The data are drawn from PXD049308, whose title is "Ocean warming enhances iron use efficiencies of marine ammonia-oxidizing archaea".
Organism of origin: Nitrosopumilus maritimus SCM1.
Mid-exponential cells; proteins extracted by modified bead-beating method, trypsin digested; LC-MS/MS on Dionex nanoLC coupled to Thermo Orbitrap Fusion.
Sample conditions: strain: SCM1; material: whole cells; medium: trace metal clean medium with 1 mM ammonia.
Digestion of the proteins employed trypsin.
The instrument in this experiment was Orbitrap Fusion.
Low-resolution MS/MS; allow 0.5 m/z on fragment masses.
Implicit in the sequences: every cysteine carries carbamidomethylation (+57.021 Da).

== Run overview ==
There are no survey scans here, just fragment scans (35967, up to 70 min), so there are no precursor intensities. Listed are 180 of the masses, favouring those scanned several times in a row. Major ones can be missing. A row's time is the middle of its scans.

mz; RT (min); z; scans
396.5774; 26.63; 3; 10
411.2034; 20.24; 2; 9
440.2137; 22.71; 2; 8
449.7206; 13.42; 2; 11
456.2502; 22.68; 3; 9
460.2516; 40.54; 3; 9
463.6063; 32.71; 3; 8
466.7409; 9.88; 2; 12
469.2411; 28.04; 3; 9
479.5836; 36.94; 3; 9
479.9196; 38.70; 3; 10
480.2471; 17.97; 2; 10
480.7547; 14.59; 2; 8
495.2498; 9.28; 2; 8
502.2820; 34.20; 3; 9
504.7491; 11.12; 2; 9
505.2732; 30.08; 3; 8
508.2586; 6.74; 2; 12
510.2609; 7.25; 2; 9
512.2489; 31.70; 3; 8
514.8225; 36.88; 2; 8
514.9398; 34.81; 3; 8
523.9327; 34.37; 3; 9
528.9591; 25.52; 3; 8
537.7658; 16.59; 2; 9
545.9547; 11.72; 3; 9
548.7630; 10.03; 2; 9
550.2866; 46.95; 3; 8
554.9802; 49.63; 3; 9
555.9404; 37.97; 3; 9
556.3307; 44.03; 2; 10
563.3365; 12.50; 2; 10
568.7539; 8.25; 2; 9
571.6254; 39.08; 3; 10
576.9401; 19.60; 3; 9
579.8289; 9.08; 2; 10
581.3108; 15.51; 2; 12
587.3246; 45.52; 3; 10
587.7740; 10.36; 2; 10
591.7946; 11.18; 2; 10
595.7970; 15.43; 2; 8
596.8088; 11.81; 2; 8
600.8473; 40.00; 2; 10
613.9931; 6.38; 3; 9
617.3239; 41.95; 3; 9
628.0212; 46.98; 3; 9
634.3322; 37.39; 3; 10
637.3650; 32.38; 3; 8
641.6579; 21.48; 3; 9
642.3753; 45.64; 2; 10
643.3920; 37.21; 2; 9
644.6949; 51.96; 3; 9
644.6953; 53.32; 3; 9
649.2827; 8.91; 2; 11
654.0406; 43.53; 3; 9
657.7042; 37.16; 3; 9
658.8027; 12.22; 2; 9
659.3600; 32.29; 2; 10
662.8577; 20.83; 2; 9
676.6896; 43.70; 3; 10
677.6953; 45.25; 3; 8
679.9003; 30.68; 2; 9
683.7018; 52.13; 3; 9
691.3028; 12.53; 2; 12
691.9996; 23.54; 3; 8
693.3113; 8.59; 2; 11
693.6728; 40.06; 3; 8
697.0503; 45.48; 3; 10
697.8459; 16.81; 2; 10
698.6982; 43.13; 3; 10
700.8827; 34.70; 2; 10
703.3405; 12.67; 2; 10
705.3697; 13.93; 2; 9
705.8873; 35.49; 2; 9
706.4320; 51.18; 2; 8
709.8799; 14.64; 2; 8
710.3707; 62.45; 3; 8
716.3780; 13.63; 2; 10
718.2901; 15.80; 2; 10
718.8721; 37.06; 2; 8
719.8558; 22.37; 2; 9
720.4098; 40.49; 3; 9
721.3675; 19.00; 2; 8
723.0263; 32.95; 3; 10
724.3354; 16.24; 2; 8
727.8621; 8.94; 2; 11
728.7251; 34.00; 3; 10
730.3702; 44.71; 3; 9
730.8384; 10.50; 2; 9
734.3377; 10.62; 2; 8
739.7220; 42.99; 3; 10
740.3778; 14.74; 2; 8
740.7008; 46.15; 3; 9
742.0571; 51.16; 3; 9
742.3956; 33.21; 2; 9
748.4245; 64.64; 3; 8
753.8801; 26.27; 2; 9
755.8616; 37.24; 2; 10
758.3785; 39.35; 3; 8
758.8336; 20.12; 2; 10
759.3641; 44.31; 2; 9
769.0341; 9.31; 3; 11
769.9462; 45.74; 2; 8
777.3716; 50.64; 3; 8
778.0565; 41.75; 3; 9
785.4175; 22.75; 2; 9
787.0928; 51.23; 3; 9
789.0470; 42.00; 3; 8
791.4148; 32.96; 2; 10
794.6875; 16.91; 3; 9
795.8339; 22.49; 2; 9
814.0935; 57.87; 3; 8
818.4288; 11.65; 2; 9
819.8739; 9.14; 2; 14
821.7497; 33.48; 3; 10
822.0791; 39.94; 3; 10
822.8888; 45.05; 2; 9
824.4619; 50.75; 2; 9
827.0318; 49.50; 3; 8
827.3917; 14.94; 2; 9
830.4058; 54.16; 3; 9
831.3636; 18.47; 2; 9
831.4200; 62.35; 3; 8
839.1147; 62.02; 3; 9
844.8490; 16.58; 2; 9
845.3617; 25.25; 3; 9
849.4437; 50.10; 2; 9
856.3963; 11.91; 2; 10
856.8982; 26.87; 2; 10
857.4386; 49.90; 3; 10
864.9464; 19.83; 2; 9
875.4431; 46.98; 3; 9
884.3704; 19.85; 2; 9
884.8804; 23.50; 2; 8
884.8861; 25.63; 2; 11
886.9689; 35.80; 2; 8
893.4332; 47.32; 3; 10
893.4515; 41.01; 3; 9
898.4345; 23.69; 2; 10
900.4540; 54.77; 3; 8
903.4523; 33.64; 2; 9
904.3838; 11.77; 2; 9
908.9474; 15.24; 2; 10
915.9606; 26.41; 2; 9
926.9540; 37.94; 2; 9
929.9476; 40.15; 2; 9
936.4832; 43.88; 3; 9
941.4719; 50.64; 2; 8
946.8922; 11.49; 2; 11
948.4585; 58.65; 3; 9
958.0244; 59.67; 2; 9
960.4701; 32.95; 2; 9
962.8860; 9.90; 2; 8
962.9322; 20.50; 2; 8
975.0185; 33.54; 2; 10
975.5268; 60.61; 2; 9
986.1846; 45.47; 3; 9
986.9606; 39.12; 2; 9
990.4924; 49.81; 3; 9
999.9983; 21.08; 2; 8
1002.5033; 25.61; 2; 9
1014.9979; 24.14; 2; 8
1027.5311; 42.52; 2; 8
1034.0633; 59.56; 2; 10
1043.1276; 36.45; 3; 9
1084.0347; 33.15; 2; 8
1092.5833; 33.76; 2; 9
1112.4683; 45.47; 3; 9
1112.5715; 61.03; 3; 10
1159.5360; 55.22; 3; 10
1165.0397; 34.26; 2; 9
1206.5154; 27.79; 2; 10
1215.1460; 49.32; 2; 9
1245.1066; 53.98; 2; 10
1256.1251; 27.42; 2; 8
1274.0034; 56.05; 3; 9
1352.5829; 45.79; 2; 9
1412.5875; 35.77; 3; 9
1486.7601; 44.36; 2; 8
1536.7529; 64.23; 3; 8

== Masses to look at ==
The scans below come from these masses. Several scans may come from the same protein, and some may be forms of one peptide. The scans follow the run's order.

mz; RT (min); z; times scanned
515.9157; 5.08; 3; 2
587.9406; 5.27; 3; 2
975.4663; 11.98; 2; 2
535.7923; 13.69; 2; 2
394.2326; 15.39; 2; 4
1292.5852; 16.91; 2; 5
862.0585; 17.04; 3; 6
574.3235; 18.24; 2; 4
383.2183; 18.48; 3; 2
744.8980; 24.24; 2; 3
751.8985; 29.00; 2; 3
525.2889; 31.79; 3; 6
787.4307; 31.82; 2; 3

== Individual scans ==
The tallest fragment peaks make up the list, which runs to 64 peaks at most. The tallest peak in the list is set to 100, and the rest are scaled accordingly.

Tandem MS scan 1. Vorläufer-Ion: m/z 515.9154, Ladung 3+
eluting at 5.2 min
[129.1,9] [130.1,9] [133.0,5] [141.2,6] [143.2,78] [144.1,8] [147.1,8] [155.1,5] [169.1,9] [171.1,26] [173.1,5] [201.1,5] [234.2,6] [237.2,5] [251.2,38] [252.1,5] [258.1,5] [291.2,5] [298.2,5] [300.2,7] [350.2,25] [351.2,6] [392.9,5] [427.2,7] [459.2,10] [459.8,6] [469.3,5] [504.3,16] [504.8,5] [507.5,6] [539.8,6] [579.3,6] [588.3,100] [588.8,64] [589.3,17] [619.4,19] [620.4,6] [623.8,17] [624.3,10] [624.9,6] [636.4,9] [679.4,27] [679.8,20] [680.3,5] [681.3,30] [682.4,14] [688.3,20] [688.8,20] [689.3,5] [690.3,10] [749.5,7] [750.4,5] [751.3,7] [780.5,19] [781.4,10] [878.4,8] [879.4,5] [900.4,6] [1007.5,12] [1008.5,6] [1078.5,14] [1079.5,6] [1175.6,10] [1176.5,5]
Fragment matches: 129.1 y1-H2O, 130.1 y1-NH3, 143.2 a2, 147.1 y1, 171.1 b2, 258.1 y2-H2O, 300.2 b3, 459.2 y12(3+), 504.3 y8(2+), 539.8 y9(2+), 579.3 y10-H2O(2+), 588.3 y10(2+), 623.8 y11(2+), 679.4 y12-H2O(2+), 688.3 y12(2+), 749.5 y6, 878.4 y7, 879.4 y7 M+1, 1007.5 y8, 1008.5 y8 M+1, 1078.5 y9, 1079.5 y9 M+1, 1175.6 y10, 1176.5 y10 M+1
Interpretation: AVEAPAEESKEEEK
Confidence in the match: very strong
From: 30S ribosomal protein S24e (Nmar_0535, A9A218)

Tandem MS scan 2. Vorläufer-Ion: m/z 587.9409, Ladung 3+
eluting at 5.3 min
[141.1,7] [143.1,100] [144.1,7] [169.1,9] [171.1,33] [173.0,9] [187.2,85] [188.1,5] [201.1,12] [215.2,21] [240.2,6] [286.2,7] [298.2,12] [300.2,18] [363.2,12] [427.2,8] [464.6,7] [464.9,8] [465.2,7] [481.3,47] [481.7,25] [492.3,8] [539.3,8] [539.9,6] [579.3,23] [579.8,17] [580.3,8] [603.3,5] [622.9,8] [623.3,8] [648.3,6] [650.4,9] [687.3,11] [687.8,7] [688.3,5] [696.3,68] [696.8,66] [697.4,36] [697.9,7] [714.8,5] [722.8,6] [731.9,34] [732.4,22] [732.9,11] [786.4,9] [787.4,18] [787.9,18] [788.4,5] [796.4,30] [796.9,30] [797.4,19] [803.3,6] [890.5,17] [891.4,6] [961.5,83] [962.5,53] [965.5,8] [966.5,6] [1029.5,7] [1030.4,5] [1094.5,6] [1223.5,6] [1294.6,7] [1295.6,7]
Relative to scan 1, the neutral mass is about 216.08 Da heavier. The peaks in common include scan 1's b2 and b3. Shifted by that mass: that scan's y1 to 363.2 (y3 here), y6 to 965.5 (y8 here), y7 to 1094.5 (y9 here), y8 to 1223.5 (y10 here), y9 to 1294.6 (y11 here).
Fragment matches: 143.1 a2, 171.1 b2, 300.2 b3, 363.2 y3, 464.9 y12(3+), 492.3 y4, 539.3 b6, 650.4 b7-H2O, 687.3 y12-H2O(2+), 696.3 y12(2+), 722.8 y13-H2O(2+), 731.9 y13(2+), 787.4 y14-H2O(2+), 796.4 y14(2+), 965.5 y8, 966.5 y8 M+1, 1094.5 y9, 1223.5 y10, 1294.6 y11
Interpretation: AVEAPAEESKEEEKSE
Confidence in the match: very strong
From: 30S ribosomal protein S24e (Nmar_0535, A9A218)

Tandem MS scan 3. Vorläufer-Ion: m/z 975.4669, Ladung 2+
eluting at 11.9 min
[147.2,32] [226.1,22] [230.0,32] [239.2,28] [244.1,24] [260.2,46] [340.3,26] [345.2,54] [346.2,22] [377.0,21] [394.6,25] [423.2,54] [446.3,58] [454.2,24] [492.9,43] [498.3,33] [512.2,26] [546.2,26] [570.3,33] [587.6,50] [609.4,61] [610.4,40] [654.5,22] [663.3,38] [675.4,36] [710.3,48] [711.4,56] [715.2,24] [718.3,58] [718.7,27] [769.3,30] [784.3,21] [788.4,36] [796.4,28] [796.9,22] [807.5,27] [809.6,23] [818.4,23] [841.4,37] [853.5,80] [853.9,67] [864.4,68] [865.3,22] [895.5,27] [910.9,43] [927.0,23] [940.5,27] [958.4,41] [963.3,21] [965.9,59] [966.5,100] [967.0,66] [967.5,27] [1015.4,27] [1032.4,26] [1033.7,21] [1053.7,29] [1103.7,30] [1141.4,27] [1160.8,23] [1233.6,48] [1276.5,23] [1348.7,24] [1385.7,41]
Fragment matches: 147.2 y1, 260.2 y2, 423.2 y3, 796.4 y14(2+), 807.5 y7, 853.5 y15(2+), 864.4 y8, 865.3 y8 M+1, 910.9 y16(2+), 940.5 b8-H2O, 958.4 b8, 966.5 precursor-H2O(2+), 1233.6 y11, 1348.7 y12
Interpretation: EDNKDDIQQGGNNVYLK
Confidence in the match: very strong
From: Na+/Ca+ antiporter, CaCA family (Nmar_0590, A9A357)

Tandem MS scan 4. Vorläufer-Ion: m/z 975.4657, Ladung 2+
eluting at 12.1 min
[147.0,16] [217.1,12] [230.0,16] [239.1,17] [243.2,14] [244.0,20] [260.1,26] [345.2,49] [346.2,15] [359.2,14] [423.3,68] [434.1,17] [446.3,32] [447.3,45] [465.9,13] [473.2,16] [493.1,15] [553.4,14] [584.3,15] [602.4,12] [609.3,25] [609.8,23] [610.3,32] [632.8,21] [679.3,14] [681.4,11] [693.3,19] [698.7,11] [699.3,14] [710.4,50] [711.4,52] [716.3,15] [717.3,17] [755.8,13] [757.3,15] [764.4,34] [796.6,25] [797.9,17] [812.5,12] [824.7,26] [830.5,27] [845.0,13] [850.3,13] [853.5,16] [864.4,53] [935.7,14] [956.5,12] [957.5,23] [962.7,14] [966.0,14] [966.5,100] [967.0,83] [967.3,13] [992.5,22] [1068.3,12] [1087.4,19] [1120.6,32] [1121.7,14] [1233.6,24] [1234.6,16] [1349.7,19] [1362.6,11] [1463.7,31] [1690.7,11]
The same precursor as scan 3 and at about the same time. Shared peaks include that scan's y1, y2, y3, y8, y11, y14(2+) and y15(2+).
Fragment matches: 147.0 y1, 217.1 a2, 243.2 y2-NH3, 260.1 y2, 359.2 b3, 423.3 y3, 584.3 b5-H2O, 699.3 b6-H2O, 717.3 b6, 764.4 b14(2+), 796.6 y14(2+), 853.5 y15(2+), 864.4 y8, 966.5 precursor-H2O(2+), 992.5 y9, 1120.6 y10, 1121.7 y10 M+1, 1233.6 y11, 1234.6 y11 M+1, 1463.7 y13, 1690.7 b15
Interpretation: EDNKDDIQQGGNNVYLK
Confidence in the match: very strong
From: Na+/Ca+ antiporter, CaCA family (Nmar_0590, A9A357)

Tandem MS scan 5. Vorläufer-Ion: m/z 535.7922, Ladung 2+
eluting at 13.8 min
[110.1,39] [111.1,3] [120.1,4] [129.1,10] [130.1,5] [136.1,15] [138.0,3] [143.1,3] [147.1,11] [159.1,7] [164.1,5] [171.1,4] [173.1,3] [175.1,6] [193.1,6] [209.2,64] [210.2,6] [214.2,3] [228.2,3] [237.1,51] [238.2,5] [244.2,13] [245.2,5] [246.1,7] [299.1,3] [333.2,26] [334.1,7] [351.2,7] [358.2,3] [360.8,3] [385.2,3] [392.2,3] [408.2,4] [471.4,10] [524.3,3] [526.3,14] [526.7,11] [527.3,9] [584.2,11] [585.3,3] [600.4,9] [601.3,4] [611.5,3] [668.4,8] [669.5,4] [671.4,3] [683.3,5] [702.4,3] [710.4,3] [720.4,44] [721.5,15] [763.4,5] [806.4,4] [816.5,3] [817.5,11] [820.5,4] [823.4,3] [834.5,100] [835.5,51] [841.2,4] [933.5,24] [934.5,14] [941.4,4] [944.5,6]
Fragment matches: 120.1 imm F, 175.1 y1, 209.2 a2, 237.1 b2, 244.2 y2-H2O, 333.2 b3-H2O, 351.2 b3, 360.8 y6(2+), 392.2 y3-NH3, 526.7 precursor-H2O(2+), 702.4 y6-H2O, 720.4 y6, 721.5 y6 M+1, 816.5 y7-H2O, 817.5 y7-NH3, 834.5 y7, 835.5 y7 M+1, 933.5 y8, 934.5 y8 M+1
Interpretation: HVNPTIFSR
Confidence in the match: very strong
From: 30S ribosomal protein S24e (Nmar_0535, A9A218)

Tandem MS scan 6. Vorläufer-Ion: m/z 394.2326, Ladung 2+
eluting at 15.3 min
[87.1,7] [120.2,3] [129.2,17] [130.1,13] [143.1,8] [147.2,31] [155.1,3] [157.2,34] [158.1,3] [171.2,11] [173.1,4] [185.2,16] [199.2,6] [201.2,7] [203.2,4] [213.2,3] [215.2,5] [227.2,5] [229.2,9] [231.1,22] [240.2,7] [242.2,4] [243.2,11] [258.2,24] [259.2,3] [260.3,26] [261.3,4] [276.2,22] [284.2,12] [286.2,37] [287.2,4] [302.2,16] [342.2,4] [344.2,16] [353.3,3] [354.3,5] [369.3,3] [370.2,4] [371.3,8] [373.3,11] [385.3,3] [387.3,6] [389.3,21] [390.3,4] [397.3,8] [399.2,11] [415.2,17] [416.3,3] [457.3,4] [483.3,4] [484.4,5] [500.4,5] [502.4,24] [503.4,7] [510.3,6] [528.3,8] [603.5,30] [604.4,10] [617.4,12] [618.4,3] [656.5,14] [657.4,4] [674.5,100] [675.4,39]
Fragment matches: 129.2 y1-H2O, 143.1 a2, 147.2 y1, 171.2 b2, 258.2 a3 or y2-H2O, 276.2 y2, 286.2 b3, 389.3 y3, 390.3 y3 M+1, 399.2 b4, 502.4 y4, 503.4 y4 M+1, 617.4 y5, 618.4 y5 M+1, 656.5 y6-H2O, 674.5 y6, 675.4 y6 M+1
Interpretation: LGDILEK
Confidence in the match: very strong
From: NADH-quinone oxidoreductase, B subunit (Nmar_0277, A9A345)

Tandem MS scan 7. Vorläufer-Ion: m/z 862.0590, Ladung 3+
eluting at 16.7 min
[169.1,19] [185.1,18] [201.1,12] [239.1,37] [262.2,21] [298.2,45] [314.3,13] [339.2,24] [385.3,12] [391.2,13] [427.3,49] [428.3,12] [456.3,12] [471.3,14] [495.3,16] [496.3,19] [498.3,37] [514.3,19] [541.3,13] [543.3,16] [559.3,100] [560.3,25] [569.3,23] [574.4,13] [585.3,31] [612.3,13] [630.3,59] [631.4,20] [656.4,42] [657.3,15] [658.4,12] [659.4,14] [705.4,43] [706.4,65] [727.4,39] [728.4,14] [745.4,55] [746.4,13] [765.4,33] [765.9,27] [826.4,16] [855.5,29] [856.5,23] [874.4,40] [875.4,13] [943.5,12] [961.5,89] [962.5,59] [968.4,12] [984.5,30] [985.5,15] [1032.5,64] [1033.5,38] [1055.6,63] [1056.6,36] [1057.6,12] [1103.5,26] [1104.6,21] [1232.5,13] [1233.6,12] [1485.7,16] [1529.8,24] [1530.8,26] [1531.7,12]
Fragment matches: 185.1 b2, 262.2 y2, 314.3 b3, 385.3 b4, 391.2 y3, 496.3 b5-H2O, 514.3 b5, 541.3 y5-H2O, 559.3 y5, 560.3 y5 M+1, 585.3 b6, 612.3 b13(2+) or y6-H2O, 630.3 y6, 631.4 y6 M+1, 656.4 b7, 657.3 b7 M+1, 727.4 b8, 745.4 y7, 746.4 y7 M+1, 765.4 y15(2+), 855.5 b9, 874.4 y8, 875.4 y8 M+1, 943.5 y9-H2O, 961.5 y9, 962.5 y9 M+1, 984.5 b10, 985.5 b10 M+1, 1032.5 y10, 1033.5 y10 M+1, 1055.6 b11, 1056.6 b11 M+1, 1103.5 y11, 1104.6 y11 M+1, 1232.5 y12, 1233.6 y12 M+1, 1529.8 y15, 1530.8 y15 M+1
Interpretation: LAEAEAAAQEAPAEEAASEDAPAEDK
Confidence in the match: very strong
From: 30S ribosomal protein S24e (Nmar_0535, A9A218)

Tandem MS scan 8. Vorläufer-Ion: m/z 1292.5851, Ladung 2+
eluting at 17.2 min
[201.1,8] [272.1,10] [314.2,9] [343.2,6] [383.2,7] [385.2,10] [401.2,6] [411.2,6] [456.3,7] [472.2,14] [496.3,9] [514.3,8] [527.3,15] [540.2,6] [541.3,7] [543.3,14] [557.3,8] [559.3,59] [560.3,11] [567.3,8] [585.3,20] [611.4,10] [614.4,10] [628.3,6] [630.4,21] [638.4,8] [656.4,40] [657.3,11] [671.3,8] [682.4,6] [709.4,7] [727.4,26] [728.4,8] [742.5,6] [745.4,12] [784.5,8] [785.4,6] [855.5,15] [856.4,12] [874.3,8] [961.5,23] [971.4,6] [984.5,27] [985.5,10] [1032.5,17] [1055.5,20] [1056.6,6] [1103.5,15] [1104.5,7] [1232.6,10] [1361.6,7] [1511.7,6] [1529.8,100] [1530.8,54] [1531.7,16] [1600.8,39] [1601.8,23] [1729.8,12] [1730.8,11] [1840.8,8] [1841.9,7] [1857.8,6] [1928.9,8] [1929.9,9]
Same neutral mass as scan 7, in a different charge state. Shared peaks include scan 7's y6, y7, y8, y9, y10, y11, y12 and y15.
Fragment matches: 314.2 b3, 385.2 b4, 496.3 b5-H2O, 514.3 b5, 541.3 y5-H2O, 557.3 a6, 559.3 y5, 560.3 y5 M+1, 567.3 b6-H2O, 585.3 b6, 628.3 a7, 630.4 y6, 638.4 b7-H2O, 656.4 b7, 657.3 b7 M+1, 709.4 b8-H2O, 727.4 b8, 745.4 y7, 855.5 b9, 874.3 y8, 961.5 y9, 984.5 b10, 985.5 b10 M+1, 1032.5 y10, 1055.5 b11, 1056.6 b11 M+1, 1103.5 y11, 1104.5 y11 M+1, 1232.6 y12, 1361.6 y13, 1511.7 y15-H2O, 1529.8 y15, 1530.8 y15 M+1, 1600.8 y16, 1601.8 y16 M+1, 1729.8 y17, 1730.8 y17 M+1, 1840.8 y18-NH3, 1841.9 y18-NH3 M+1, 1857.8 y18, 1928.9 y19, 1929.9 y19 M+1
Interpretation: LAEAEAAAQEAPAEEAASEDAPAEDK
Confidence in the match: very strong
From: 30S ribosomal protein S24e (Nmar_0535, A9A218)

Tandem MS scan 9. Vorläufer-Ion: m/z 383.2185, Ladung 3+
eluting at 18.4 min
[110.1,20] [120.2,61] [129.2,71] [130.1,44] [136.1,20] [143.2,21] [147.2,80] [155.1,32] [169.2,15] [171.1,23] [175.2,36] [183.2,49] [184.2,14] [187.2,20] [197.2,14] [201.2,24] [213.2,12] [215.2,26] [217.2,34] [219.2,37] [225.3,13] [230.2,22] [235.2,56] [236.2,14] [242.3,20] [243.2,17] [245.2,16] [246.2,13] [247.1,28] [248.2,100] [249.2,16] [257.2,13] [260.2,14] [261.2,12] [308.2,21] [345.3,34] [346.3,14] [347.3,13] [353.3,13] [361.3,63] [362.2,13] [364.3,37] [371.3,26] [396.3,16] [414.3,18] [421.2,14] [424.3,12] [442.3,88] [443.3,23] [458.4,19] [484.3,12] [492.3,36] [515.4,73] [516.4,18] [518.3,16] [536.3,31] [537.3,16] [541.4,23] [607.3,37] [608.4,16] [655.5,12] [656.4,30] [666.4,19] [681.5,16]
Fragment matches: 147.2 y1, 225.3 b2-NH3, 230.2 y2-H2O, 242.3 b2, 248.2 y2, 353.3 b3-H2O, 361.3 y3, 362.2 y3 M+1, 371.3 b3, 414.3 a4, 424.3 b4-H2O, 442.3 b4, 443.3 b4 M+1, 492.3 y4, 541.4 b5, 607.3 y5, 608.4 y5 M+1, 656.4 b6
Interpretation: KLEAVDMITK
Confidence in the match: very strong
From: 30S ribosomal protein S24e (Nmar_0535, A9A218)

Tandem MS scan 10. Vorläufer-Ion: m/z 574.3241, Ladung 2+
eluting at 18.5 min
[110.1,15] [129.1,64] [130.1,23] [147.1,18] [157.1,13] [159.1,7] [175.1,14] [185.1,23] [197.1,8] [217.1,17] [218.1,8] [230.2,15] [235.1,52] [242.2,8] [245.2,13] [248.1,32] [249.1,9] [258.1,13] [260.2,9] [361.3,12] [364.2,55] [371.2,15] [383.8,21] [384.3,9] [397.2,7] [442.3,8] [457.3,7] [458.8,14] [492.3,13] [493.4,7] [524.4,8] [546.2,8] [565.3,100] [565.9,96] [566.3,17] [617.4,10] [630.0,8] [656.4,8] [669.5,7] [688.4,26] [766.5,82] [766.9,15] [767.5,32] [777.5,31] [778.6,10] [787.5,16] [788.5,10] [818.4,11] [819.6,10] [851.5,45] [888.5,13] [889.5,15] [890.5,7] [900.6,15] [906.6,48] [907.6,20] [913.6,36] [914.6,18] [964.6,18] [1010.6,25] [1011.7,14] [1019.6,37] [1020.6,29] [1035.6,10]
The same neutral mass as scan 9, in a different charge state and at about the same time. Shared peaks include scan 9's b2, b3, b4, b6, y1, y2, y3 and y4.
Fragment matches: 129.1 y1-H2O, 147.1 y1, 230.2 y2-H2O, 242.2 b2, 248.1 y2, 361.3 y3, 371.2 b3, 442.3 b4, 492.3 y4, 524.4 b5-NH3, 565.3 precursor-H2O(2+), 656.4 b6, 688.4 y6-H2O, 777.5 y7, 778.6 y7 M+1, 787.5 b7, 788.5 b7 M+1, 888.5 y8-H2O, 889.5 y8-NH3, 890.5 y8-NH3 M+1, 900.6 b8, 906.6 y8, 907.6 y8 M+1, 1019.6 y9, 1020.6 y9 M+1
Interpretation: KLEAVDMITK
Confidence in the match: very strong
From: 30S ribosomal protein S24e (Nmar_0535, A9A218)

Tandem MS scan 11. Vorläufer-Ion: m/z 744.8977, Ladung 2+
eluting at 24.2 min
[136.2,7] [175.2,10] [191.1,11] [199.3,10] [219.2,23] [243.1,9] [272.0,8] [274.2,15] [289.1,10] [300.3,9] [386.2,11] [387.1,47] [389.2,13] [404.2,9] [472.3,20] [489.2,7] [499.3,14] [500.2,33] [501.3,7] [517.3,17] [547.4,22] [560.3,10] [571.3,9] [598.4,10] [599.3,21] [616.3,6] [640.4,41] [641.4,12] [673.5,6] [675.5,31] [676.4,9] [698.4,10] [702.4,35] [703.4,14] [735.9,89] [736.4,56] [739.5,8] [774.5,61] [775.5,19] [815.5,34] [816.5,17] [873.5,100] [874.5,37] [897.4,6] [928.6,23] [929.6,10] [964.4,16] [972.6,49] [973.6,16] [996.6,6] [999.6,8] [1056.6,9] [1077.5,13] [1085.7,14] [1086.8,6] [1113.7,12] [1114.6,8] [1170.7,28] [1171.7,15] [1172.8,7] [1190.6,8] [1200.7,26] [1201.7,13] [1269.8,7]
Fragment matches: 175.2 y1, 272.0 b2-NH3, 289.1 b2, 386.2 b3-H2O, 387.1 b3-NH3, 389.2 y3, 404.2 b3, 472.3 y4-H2O, 489.2 a4, 499.3 b4-H2O, 500.2 b4-NH3, 501.3 b4-NH3 M+1, 517.3 b4, 547.4 y5, 598.4 b5-H2O, 599.3 b5-NH3, 616.3 b5, 675.5 y6, 676.4 y6 M+1, 698.4 b6-NH3, 735.9 precursor-H2O(2+), 774.5 y7, 775.5 y7 M+1, 873.5 y8, 874.5 y8 M+1, 972.6 y9, 973.6 y9 M+1, 999.6 b9, 1085.7 y10, 1086.8 y10 M+1, 1200.7 y11, 1201.7 y11 M+1
Interpretation: QCDLVVVQGTITR
Confidence in the match: very strong
From: NADH-quinone oxidoreductase, B subunit (Nmar_0277, A9A345)

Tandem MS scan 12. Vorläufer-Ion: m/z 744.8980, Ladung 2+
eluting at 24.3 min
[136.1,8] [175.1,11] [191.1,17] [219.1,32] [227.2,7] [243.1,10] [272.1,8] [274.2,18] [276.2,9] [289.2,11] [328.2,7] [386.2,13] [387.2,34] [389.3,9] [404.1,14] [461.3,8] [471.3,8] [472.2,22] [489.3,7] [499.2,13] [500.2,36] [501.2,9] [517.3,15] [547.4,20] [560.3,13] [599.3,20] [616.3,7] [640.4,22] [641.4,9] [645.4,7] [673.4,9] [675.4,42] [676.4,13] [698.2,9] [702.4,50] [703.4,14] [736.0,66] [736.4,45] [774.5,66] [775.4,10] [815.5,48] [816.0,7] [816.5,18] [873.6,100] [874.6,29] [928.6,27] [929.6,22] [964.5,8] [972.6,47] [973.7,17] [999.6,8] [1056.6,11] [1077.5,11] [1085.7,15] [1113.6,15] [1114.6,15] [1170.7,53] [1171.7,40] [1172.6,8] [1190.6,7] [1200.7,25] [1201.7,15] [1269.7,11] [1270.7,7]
The same precursor as scan 11 and at about the same time. Shared peaks include that scan's y3, y5, y6, y7, y8, y9, y10 and y11.
Fragment matches: 175.1 y1, 272.1 b2-NH3, 276.2 y2, 289.2 b2, 386.2 b3-H2O, 387.2 b3-NH3, 389.3 y3, 404.1 b3, 489.3 a4, 499.2 b4-H2O, 500.2 b4-NH3, 501.2 b4-NH3 M+1, 517.3 b4, 547.4 y5, 599.3 b5-NH3, 616.3 b5, 675.4 y6, 676.4 y6 M+1, 736.0 precursor-H2O(2+), 774.5 y7, 775.4 y7 M+1, 873.6 y8, 874.6 y8 M+1, 972.6 y9, 973.7 y9 M+1, 999.6 b9, 1085.7 y10, 1200.7 y11, 1201.7 y11 M+1
Interpretation: QCDLVVVQGTITR
Confidence in the match: very strong
From: NADH-quinone oxidoreductase, B subunit (Nmar_0277, A9A345)

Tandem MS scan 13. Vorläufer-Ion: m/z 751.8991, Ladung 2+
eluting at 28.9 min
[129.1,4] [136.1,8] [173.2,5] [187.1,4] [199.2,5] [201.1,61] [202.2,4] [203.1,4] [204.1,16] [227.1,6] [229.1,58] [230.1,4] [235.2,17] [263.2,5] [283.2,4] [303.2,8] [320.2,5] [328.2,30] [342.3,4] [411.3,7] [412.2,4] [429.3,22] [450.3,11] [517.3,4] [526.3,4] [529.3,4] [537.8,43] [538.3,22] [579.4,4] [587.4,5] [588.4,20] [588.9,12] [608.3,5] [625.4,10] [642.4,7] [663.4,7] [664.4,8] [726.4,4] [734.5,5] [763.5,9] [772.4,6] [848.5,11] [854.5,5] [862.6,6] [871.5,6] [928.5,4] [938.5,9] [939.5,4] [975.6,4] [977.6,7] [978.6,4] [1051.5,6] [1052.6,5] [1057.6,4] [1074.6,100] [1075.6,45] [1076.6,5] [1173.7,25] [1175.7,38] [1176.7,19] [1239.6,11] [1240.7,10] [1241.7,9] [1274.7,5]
Fragment matches: 129.1 y1-H2O, 187.1 y2-NH3, 201.1 a2, 204.1 y2, 229.1 b2, 303.2 y3, 328.2 b3, 411.3 b4-H2O, 429.3 b4, 450.3 y4, 526.3 b5, 537.8 y10(2+), 588.4 y11(2+), 663.4 y6, 734.5 y7, 848.5 y8, 977.6 y9, 978.6 y9 M+1, 1057.6 y10-NH3, 1074.6 y10, 1075.6 y10 M+1, 1175.7 y11, 1176.7 y11 M+1, 1274.7 y12
Interpretation: DLVTPENANVFVGK
Confidence in the match: very strong
From: NADH-quinone oxidoreductase, B subunit (Nmar_0277, A9A345)

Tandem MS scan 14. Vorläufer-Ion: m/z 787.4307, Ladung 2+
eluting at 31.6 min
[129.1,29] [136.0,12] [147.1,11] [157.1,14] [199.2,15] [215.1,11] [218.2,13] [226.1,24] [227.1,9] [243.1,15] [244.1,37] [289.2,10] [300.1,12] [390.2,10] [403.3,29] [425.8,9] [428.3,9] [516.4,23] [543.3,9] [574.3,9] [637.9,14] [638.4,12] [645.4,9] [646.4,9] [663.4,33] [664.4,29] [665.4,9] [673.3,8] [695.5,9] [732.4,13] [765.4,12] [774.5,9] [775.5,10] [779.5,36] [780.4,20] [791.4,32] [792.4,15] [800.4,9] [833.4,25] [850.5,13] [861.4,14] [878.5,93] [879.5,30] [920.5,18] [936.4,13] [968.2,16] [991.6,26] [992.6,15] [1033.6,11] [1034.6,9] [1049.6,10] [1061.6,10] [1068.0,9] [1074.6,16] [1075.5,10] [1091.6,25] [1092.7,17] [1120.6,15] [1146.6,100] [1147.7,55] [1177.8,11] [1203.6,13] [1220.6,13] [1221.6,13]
Fragment matches: 136.0 imm Y, 157.1 a2 or y1-H2O, 215.1 y2-NH3, 300.1 b3, 428.3 b4, 637.9 y11(2+), 638.4 b6, 645.4 y5, 695.5 b7 or y12(2+), 879.5 y7, 936.4 y8, 1049.6 y9, 1146.6 y10, 1147.7 y10 M+1
Interpretation: AIDKPLGYAINWGR
Confidence in the match: strong
From: NADH-quinone oxidoreductase, B subunit (Nmar_0277, A9A345)

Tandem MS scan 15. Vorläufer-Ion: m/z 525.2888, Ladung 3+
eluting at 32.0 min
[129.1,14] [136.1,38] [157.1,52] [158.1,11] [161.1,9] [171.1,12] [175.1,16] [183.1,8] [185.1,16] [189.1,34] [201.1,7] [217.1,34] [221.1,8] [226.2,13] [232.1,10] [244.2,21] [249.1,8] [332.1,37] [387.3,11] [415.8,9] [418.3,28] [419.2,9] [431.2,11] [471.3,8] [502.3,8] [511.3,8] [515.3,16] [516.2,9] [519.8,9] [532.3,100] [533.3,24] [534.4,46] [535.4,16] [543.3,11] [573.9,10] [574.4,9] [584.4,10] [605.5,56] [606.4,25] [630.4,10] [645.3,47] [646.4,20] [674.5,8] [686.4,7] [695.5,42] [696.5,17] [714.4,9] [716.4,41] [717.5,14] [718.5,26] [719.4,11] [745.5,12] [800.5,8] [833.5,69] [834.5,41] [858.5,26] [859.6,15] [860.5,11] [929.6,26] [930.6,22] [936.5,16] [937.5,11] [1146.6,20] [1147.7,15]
Same neutral mass as scan 14, in a different charge state and at about the same time. Recurring here: that scan's y5, y8 and y10.
Fragment matches: 136.1 imm Y, 157.1 y1-H2O or a2, 175.1 y1, 185.1 b2, 232.1 y2, 418.3 y3, 419.2 y3 M+1, 515.3 y4-NH3, 532.3 y4, 533.3 y4 M+1, 573.9 y10(2+), 645.3 y5, 646.4 y5 M+1, 686.4 y12-H2O(2+), 695.5 b7 or y12(2+), 716.4 y6, 717.5 y6 M+1, 858.5 b8, 859.6 b8 M+1, 929.6 b9, 936.5 y8, 937.5 y8 M+1, 1146.6 y10, 1147.7 y10 M+1
Interpretation: AIDKPLGYAINWGR
Confidence in the match: very strong
From: NADH-quinone oxidoreductase, B subunit (Nmar_0277, A9A345)

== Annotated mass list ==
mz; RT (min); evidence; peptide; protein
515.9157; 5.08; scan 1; AVEAPAEESKEEEK; 30S ribosomal protein S24e (A9A218)
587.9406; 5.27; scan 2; AVEAPAEESKEEEKSE; 30S ribosomal protein S24e (A9A218)
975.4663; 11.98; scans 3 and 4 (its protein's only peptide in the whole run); EDNKDDIQQGGNNVYLK; Na+/Ca+ antiporter, CaCA family (A9A357) (rests on one peptide)
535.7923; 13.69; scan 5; HVNPTIFSR; 30S ribosomal protein S24e (A9A218)
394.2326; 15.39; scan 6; LGDILEK; NADH-quinone oxidoreductase, B subunit (A9A345)
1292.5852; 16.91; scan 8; LAEAEAAAQEAPAEEAASEDAPAEDK; 30S ribosomal protein S24e (A9A218)
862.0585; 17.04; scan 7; LAEAEAAAQEAPAEEAASEDAPAEDK; 30S ribosomal protein S24e (A9A218)
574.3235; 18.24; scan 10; KLEAVDMITK; 30S ribosomal protein S24e (A9A218)
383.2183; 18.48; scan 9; KLEAVDMITK; 30S ribosomal protein S24e (A9A218)
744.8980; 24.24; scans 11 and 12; QCDLVVVQGTITR; NADH-quinone oxidoreductase, B subunit (A9A345)
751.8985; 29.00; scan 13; DLVTPENANVFVGK; NADH-quinone oxidoreductase, B subunit (A9A345)
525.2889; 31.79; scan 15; AIDKPLGYAINWGR; NADH-quinone oxidoreductase, B subunit (A9A345)
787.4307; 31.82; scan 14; AIDKPLGYAINWGR; NADH-quinone oxidoreductase, B subunit (A9A345)

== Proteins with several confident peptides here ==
- Scans 1, 2, 5, 7, 8, 9 and 10: 5 peptides of 30S ribosomal protein S24e (Nmar_0535, A9A218). These scans cover residues 42-51, 90-98 and 106-147 of its 147 residues.
- Scans 6, 11, 12, 13, 14 and 15: 4 peptides of NADH-quinone oxidoreductase, B subunit (Nmar_0277, A9A345). These scans cover residues 4-38 and 80-92 of its 174 residues.